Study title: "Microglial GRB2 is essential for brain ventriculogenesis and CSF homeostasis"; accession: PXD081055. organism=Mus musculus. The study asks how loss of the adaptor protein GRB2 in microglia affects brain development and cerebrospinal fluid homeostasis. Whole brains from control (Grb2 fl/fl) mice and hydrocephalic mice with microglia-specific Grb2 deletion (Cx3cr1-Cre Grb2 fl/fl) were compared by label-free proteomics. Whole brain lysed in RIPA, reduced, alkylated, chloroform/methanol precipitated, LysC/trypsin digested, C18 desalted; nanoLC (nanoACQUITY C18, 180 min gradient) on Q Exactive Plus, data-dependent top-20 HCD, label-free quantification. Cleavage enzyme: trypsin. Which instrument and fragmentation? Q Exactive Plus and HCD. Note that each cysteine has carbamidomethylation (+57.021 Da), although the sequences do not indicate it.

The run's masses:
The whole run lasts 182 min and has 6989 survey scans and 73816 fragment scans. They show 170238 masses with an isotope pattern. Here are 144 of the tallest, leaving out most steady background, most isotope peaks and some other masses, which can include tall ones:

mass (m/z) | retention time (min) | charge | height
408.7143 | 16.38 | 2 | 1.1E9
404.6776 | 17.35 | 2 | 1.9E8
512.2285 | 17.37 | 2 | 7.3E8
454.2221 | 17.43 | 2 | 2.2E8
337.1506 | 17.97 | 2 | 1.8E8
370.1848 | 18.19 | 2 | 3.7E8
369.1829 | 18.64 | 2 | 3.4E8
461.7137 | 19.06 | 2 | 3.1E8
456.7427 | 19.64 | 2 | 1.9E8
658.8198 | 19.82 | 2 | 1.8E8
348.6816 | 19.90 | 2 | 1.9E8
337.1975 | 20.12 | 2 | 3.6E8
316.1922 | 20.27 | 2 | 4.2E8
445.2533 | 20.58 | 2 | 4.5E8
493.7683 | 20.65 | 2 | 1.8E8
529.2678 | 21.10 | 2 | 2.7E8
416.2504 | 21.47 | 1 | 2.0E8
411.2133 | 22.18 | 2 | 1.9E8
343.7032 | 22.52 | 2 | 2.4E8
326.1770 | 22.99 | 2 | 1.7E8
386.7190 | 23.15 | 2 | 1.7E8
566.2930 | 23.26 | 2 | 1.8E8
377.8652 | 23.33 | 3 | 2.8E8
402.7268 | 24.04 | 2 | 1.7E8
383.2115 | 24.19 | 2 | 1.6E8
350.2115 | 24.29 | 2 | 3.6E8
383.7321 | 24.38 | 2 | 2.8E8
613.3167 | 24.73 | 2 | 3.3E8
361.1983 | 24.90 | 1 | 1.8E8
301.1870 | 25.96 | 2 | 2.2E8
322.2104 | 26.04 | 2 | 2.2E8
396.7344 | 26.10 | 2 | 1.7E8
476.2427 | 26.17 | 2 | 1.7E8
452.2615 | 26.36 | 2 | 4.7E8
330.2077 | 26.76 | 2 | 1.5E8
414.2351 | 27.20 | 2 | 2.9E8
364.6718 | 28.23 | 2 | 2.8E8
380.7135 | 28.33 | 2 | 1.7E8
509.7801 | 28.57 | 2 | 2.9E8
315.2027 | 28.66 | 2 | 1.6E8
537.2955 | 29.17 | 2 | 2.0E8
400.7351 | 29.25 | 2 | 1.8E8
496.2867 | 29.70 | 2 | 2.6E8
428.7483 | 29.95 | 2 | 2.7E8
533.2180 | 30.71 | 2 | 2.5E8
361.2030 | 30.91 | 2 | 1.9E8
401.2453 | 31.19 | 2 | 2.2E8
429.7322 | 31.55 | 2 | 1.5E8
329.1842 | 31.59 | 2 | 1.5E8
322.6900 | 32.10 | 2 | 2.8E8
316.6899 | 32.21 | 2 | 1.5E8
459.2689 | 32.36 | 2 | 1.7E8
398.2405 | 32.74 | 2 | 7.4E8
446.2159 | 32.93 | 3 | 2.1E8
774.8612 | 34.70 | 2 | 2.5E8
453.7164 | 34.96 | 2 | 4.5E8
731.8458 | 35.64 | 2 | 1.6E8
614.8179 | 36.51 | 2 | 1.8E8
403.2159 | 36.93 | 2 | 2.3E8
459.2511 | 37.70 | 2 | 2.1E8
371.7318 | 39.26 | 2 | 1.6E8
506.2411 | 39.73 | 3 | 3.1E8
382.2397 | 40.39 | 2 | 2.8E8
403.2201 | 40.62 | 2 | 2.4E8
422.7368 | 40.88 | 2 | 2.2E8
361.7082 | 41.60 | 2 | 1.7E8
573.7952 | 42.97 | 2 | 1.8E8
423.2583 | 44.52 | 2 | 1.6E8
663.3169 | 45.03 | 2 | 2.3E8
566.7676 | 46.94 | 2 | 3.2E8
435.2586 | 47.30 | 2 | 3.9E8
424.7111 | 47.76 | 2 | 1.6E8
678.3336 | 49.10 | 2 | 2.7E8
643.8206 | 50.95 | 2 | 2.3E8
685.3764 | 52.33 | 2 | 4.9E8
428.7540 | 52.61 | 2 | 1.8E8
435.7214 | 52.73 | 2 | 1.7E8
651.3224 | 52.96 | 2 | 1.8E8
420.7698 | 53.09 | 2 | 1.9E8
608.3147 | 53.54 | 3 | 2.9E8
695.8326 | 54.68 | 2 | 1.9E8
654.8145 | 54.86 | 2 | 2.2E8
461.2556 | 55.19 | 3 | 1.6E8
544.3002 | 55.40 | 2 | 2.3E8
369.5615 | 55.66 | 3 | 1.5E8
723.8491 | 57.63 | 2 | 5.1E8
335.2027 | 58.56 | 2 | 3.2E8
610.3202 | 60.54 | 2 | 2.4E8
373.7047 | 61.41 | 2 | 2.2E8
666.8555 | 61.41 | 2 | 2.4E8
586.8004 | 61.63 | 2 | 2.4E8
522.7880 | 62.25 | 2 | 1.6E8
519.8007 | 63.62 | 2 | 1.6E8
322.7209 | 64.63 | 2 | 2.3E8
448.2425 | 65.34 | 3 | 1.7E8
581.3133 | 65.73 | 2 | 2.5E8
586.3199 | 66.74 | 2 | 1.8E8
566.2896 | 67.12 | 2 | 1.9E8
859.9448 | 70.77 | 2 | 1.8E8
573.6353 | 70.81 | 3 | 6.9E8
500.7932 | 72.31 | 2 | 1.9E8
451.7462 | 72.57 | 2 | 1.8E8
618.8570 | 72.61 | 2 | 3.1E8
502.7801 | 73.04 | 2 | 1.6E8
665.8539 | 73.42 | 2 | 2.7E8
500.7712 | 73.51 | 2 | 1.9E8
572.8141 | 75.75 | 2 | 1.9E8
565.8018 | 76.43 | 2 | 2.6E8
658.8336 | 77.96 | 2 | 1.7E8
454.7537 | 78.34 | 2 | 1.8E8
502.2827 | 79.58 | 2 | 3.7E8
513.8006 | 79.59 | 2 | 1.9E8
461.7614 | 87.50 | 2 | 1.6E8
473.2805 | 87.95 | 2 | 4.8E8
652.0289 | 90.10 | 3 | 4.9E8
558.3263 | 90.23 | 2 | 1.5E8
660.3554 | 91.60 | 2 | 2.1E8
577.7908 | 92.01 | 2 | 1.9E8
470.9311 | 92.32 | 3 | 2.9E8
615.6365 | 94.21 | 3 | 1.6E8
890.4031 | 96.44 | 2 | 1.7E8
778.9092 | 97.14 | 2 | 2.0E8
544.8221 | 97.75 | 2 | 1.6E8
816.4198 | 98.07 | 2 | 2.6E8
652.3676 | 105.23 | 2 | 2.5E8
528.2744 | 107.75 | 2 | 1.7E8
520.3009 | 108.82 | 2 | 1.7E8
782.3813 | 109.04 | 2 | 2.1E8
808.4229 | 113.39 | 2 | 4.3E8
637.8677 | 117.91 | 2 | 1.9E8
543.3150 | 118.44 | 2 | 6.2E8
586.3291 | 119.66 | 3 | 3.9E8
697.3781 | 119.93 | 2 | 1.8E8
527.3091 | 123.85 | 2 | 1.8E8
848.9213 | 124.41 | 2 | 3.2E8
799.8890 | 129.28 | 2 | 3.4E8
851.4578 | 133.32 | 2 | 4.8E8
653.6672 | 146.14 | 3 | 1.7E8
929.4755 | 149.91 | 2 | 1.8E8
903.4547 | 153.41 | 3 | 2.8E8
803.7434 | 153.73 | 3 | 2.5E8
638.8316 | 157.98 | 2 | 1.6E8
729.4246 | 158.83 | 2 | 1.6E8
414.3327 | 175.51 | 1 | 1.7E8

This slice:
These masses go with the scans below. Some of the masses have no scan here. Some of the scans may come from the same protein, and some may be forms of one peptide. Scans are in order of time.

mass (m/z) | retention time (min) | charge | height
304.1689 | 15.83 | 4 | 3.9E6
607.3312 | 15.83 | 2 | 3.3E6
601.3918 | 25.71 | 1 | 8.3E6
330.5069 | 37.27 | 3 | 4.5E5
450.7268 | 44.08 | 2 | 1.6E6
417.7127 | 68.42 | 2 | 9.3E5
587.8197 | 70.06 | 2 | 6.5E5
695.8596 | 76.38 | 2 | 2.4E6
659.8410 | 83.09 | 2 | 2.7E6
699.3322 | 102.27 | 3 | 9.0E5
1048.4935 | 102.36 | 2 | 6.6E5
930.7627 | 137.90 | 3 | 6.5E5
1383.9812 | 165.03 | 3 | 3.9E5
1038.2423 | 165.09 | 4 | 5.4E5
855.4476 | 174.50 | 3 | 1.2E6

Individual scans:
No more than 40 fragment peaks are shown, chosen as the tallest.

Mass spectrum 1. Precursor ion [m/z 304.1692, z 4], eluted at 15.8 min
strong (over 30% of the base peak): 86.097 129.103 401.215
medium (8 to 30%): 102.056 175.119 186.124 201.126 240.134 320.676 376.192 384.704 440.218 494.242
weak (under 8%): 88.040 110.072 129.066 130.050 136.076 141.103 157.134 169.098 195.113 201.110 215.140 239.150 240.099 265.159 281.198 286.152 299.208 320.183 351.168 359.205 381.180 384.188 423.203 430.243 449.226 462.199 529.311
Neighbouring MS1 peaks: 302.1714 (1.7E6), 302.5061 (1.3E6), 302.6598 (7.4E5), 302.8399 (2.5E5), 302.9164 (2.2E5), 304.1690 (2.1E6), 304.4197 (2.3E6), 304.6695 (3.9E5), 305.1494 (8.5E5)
Proposed peptides:
1) GKLEEQKPER: confident, 99%
Identified fragments: 86.10 immonium L/I, 102.06 immonium E, 141.10 b3-H2O++, 169.10 b2-NH3, 175.12 y1, 186.12 b2, 201.11 y3++, 265.16 y4++, 281.20 b3-H2O, 286.15 y2-H2O, 299.21 b3, 320.18 y5-H2O++, 320.68 y5-NH3++, 384.19 y3-NH3, 384.70 y6-H2O++, 401.22 y3, 449.23 y7-H2O++, 529.31 y4

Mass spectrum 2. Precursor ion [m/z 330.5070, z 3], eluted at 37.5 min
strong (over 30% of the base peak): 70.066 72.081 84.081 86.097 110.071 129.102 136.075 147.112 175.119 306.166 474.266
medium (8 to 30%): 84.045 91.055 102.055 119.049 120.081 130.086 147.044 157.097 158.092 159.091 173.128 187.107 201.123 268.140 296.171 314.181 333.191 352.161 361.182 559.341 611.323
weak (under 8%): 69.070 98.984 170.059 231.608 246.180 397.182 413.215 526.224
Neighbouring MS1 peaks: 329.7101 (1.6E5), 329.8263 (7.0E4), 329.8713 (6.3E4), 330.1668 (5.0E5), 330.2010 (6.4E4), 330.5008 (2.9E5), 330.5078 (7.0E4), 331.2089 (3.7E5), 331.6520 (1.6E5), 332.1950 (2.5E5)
Proposed peptides:
1) EREELWK: probable, 90%
Identified fragments: 84.05 immonium E-H2O, 84.08 immonium K-NH3, 86.10 immonium L/I, 102.06 a1, 129.10 y1-H2O, 130.09 y1-NH3, 147.11 y1, 159.09 immonium W, 268.14 b2-H2O, 333.19 y2, 397.18 b3-H2O, 526.22 b4-H2O

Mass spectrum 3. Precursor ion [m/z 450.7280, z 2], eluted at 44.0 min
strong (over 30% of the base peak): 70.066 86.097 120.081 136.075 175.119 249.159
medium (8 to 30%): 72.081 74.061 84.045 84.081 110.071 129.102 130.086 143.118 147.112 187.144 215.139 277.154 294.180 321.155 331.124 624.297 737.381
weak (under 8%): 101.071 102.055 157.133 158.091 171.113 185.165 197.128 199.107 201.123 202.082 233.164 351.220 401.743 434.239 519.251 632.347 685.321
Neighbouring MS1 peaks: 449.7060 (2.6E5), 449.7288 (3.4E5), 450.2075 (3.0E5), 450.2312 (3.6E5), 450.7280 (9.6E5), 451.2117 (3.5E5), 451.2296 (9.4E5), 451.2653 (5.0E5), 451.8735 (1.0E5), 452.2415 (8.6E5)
Proposed peptides:
1) YLSNEFK: confident, 98%
Identified fragments: 84.05 immonium E-H2O, 84.08 immonium K-NH3, 86.10 immonium L/I, 102.06 immonium E, 120.08 immonium F, 129.10 y1-H2O, 130.09 y1-NH3, 136.08 immonium Y, 147.11 y1, 201.12 int. LS, 202.08 int. SN, 249.16 a2, 277.15 b2, 294.18 y2, 331.12 int. SNE, 519.25 y4-H2O, 624.30 y5, 737.38 y6

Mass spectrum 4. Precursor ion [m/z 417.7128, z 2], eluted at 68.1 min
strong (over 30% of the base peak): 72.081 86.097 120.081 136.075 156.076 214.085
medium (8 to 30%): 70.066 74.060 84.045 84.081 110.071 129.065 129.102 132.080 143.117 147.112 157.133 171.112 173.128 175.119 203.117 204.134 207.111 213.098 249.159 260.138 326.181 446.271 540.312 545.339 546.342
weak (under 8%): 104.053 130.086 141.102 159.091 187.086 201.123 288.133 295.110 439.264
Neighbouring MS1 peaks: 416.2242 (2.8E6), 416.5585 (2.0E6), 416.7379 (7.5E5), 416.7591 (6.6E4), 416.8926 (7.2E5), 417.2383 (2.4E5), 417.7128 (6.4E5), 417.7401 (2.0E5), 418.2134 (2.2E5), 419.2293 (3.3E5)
Proposed peptides:
1) FM(ox)TLLGH: probable, 85%
2) something else: unlikely, 15%
Identified fragments: 74.06 immonium T, 86.10 immonium L/I, 104.05 immonium M, 110.07 immonium H, 120.08 immonium F, 156.08 y1, 213.10 y2, 295.11 b2, 326.18 y3, 439.26 y4, 540.31 y5

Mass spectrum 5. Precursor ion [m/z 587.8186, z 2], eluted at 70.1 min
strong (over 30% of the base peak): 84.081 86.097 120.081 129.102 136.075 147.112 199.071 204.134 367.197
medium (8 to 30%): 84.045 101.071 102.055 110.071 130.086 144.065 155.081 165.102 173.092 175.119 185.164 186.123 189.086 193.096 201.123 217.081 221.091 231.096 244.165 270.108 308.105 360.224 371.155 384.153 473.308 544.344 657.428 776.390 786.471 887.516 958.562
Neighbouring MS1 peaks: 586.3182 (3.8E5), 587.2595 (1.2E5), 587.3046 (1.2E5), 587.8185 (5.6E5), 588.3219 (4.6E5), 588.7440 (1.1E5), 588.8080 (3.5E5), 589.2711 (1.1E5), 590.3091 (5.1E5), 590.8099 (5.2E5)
Proposed peptides:
1) DTATEIAINVK: confident, 99%
Identified fragments: 84.05 immonium E-H2O, 84.08 immonium K-NH3, 86.10 immonium L/I, 102.06 immonium E, 129.10 y1-H2O, 130.09 y1-NH3, 147.11 y1, 189.09 a2, 199.07 b2-H2O, 217.08 b2, 270.11 b3-H2O, 360.22 y3, 371.16 b4-H2O, 473.31 y4, 544.34 y5, 657.43 y6, 786.47 y7, 887.52 y8, 958.56 y9

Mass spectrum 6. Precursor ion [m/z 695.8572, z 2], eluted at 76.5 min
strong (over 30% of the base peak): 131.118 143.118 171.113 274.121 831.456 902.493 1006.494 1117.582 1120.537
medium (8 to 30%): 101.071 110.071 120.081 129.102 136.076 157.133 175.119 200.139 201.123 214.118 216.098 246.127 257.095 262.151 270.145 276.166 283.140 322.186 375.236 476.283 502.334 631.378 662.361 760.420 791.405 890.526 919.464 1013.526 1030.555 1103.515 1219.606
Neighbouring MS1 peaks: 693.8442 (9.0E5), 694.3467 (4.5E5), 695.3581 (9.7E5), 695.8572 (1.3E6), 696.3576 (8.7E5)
Proposed peptides:
1) LCSQAAEELITR: probable, 90%
Identified fragments: 101.07 immonium Q, 175.12 y1, 216.10 int. SQ, 246.13 a2, 274.12 b2, 276.17 y2, 502.33 y4, 631.38 y5, 760.42 y6, 831.46 y7, 902.49 y8, 1013.53 y9-NH3, 1030.56 y9, 1117.58 y10

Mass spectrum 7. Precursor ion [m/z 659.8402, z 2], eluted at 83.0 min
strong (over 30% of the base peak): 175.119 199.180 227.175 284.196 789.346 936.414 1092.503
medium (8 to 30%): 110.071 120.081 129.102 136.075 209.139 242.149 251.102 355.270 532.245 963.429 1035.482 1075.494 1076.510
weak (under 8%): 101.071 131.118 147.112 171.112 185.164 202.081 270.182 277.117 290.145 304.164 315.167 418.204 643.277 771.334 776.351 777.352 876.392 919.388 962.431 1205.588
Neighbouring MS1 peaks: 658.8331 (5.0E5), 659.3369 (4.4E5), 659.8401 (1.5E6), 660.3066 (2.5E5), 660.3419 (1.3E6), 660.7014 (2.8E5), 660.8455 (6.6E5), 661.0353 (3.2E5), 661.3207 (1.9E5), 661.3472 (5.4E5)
Proposed peptides:
1) LLGVFEQNQDR: confident, 99%
Identified fragments: 101.07 immonium Q, 120.08 immonium F, 171.11 int. LG, 175.12 y1, 199.18 a2, 227.18 b2, 270.18 int. LGV, 277.12 int. FE, 284.20 b3, 290.15 y2, 304.16 int. GVF, 418.20 y3, 532.25 y4, 643.28 y5-NH3, 771.33 y6-H2O, 789.35 y6, 919.39 y7-NH3, 936.41 y7, 1035.48 y8, 1092.50 y9, 1205.59 y10

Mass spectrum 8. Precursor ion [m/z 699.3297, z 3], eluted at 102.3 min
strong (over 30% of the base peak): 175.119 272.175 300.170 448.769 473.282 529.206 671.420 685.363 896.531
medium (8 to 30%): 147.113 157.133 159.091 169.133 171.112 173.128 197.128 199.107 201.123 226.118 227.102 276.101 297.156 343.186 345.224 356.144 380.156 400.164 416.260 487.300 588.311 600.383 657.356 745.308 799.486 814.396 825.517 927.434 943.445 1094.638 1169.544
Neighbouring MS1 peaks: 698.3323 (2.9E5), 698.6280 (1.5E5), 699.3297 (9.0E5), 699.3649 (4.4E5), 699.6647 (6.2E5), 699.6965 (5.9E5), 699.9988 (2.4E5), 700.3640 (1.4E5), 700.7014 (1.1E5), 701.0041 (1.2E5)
Proposed peptides:
1) WIVPGGGMEPEEEPDGAAVR: confident, 99%
Identified fragments: 159.09 immonium W, 169.13 int. VP-CO, 175.12 y1, 197.13 int. VP, 199.11 int. EP-CO, 227.10 int. EP, 272.18 a2, 300.17 b2, 343.19 y7++, 345.22 y3, 356.14 int. EPE, 400.16 int. PGGGM, 416.26 y4, 473.28 y5, 529.21 int. PGGGME, 588.31 y6, 685.36 y7, 814.40 y8, 927.43 b9, 943.45 y9, 1169.54 y11
Probable second peptide in the scan: GLPVSCTAESPTPQALAAGIR (3+, m/z 699.37): 171.11 b2, 487.30 y5, 600.38 y6, 671.42 y7, 896.53 y9

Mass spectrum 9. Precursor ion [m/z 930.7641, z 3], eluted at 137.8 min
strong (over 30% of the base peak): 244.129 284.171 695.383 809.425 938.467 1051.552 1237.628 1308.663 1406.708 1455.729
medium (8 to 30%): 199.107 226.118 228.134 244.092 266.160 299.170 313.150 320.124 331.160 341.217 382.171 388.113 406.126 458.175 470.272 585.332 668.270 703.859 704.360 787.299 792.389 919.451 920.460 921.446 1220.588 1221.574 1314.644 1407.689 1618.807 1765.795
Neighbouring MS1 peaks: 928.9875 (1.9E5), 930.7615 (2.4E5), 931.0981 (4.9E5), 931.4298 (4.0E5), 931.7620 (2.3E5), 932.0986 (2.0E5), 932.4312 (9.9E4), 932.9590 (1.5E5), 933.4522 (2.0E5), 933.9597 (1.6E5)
Proposed peptides:
1) SGVSSSYVEEM(ox)YFAWLENPQSVHK: confident, 99%
Identified fragments: 226.12 b3-H2O, 244.09 int. EN, 244.13 b3, 266.16 y2-H2O, 284.17 y2, 313.15 b4-H2O, 331.16 b4, 388.11 int. EEM(ox)-H2O, 406.13 int. EEM(ox), 458.18 int. M(ox)YF, 470.27 y4, 695.38 y6, 809.43 y7, 920.46 y8-H2O, 921.45 y8-NH3, 938.47 y8, 1051.55 y9, 1237.63 y10, 1308.66 y11, 1455.73 y12, 1618.81 y13

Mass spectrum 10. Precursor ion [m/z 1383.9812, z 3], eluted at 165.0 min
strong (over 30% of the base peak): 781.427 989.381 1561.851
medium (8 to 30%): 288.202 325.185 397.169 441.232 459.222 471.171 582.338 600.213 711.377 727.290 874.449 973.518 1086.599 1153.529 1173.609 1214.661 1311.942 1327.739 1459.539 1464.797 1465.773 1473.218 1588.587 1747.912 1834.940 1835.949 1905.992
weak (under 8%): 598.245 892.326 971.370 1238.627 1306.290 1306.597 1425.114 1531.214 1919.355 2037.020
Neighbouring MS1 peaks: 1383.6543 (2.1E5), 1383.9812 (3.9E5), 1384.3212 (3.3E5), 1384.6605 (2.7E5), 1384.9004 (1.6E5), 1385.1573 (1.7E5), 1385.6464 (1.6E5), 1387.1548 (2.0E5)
Proposed peptides:
1) TLPPSDSN(deam)EFDPEEDEPTLEASWPHLQLVYEFFIR via the M+1 peak: probable, 85%
2) TLPPSDSNEFDPEEDEPTLEASWPHLQLVYEFFIR via the M+2 peak: unlikely, 5%
A deamidated peptide is hard to tell from a heavier isotope of the unmodified one.
Identified fragments, taking the likeliest candidate: 288.20 y2, 397.17 int. PPSD, 441.23 int. EPTL, 471.17 int. DPEE, 582.34 y4, 600.21 int. PEEDE, 711.38 y5, 781.43 y12++, 874.45 y6, 973.52 y7, 1086.60 y8, 1173.61 y19++, 1214.66 y9, 1327.74 y10, 1464.80 y11, 1473.22 y24++, 1561.85 y12, 1747.91 y13, 1834.94 y14, 1835.95 y14 M+1, 1905.99 y15, 1919.36 y32++

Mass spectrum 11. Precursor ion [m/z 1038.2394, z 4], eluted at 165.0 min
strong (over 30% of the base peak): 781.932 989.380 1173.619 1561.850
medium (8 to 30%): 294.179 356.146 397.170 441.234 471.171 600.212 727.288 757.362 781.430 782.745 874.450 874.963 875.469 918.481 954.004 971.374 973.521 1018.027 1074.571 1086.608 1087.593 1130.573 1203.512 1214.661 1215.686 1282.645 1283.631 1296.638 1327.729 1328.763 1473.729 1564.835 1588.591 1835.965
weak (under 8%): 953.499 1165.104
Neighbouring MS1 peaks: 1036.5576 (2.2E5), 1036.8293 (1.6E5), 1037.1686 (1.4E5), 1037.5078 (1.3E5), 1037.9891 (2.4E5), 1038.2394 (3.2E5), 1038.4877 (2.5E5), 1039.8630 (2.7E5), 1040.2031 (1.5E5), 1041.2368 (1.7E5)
Proposed peptides:
1) TLPPSDSNEFDPEEDEPTLEASWPHLQLVYEFFIR via the M+2 peak: likely, 65%
2) TLPPSDSN(deam)EFDPEEDEPTLEASWPHLQLVYEFFIR via the M+1 peak: unlikely, 20%
A deamidated peptide is hard to tell from a heavier isotope of the unmodified one.
Identified fragments, taking the likeliest candidate: 294.18 b3-H2O, 356.15 int. PEE, 397.17 int. PPSD, 441.23 int. EPTL, 471.17 int. DPEE, 600.21 int. PEEDE, 781.43 y12++, 781.93 y12++ M+1, 782.75 y19+++, 874.45 y6, 953.50 y15++, 954.00 y15++ M+1, 973.52 y7, 1018.03 y16++, 1074.57 y17++, 1086.61 y8, 1165.10 y19-NH3++, 1173.62 y19++, 1203.51 b11, 1214.66 y9, 1327.73 y10, 1561.85 y12

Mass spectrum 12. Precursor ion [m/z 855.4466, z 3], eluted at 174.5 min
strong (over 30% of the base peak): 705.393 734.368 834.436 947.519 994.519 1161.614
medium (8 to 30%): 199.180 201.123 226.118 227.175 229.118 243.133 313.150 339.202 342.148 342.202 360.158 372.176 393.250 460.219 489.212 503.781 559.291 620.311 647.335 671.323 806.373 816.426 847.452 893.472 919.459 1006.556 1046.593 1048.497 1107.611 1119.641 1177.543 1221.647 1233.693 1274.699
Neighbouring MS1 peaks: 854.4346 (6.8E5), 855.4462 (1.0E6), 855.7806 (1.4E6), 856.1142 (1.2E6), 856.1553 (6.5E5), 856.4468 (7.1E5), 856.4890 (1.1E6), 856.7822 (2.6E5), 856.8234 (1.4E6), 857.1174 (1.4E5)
Proposed peptides:
1) EVMFLGELEEILDVIEPSQFVK: confident, 99%
Identified fragments: 199.18 int. IL-CO, 201.12 a2, 227.18 int. IL, 229.12 b2, 243.13 int. EL, 313.15 int. PSQ, 342.15 b3-H2O, 342.20 int. ILD, 360.16 b3, 372.18 int. ELE, 393.25 y3, 460.22 int. PSQF, 489.21 b4-H2O, 559.29 int. PSQFV, 620.31 b5, 705.39 y6, 806.37 b7, 816.43 y7-H2O, 834.44 y7, 919.46 b8, 947.52 y8, 1046.59 y9, 1048.50 b9, 1161.61 y10, 1177.54 b10, 1274.70 y11

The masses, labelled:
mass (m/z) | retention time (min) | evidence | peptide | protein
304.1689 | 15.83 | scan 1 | GKLEEQKPER | Tpt1
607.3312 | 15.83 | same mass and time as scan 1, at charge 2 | GKLEEQKPER | Tpt1
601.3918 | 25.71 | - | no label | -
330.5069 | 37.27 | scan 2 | EREELWK | Ppp2r5e (or a close relative)
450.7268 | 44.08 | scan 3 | YLSNEFK | Clstn1
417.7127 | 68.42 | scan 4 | FM(ox)TLLGH | Ogdhl
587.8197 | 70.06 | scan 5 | DTATEIAINVK | Dgkh
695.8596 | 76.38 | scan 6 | LCSQAAEELITR | Dgkh
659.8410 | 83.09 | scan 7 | LLGVFEQNQDR | Nudt10
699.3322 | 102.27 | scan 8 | WIVPGGGMEPEEEPDGAAVR | Nudt10
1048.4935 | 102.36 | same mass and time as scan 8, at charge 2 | WIVPGGGMEPEEEPDGAAVR | Nudt10
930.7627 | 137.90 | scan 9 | SGVSSSYVEEM(ox)YFAWLENPQSVHK | Ogdhl
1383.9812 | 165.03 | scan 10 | TLPPSDSN(deam)EFDPEEDEPTLEASWPHLQLVYEFFIR via the M+1 peak | Ppp2r5e
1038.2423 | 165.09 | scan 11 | TLPPSDSNEFDPEEDEPTLEASWPHLQLVYEFFIR via the M+2 peak (uncertain) | Ppp2r5e
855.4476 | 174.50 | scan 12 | EVMFLGELEEILDVIEPSQFVK | Ppp2r5e

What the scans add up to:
- Scans 2, 10, 11 and 12: 3 peptides of Serine/threonine-protein phosphatase 2A 56 kDa regulatory subunit epsilon isoform (Ppp2r5e, Q61151). These scans cover residues 126-160, 318-339 and 442-448 of its 467 residues. 1 of the peptides could also come from a close relative.
- Scans 4 and 9: 2 peptides of 2-oxoglutarate dehydrogenase-like, mitochondrial (Ogdhl, E9Q7L0). These scans cover residues 45-68 and 978-984 of its 1029 residues.
- Scans 5 and 6: 2 peptides of Diacylglycerol kinase eta (Dgkh, D3YXJ0). These scans cover residues 986-997 and 1037-1047 of its 1211 residues.
- Scans 7 and 8: 2 peptides of Diphosphoinositol polyphosphate phosphohydrolase 3-alpha (Nudt10, P0C027). These scans cover residues 45-64 and 79-89 of its 164 residues.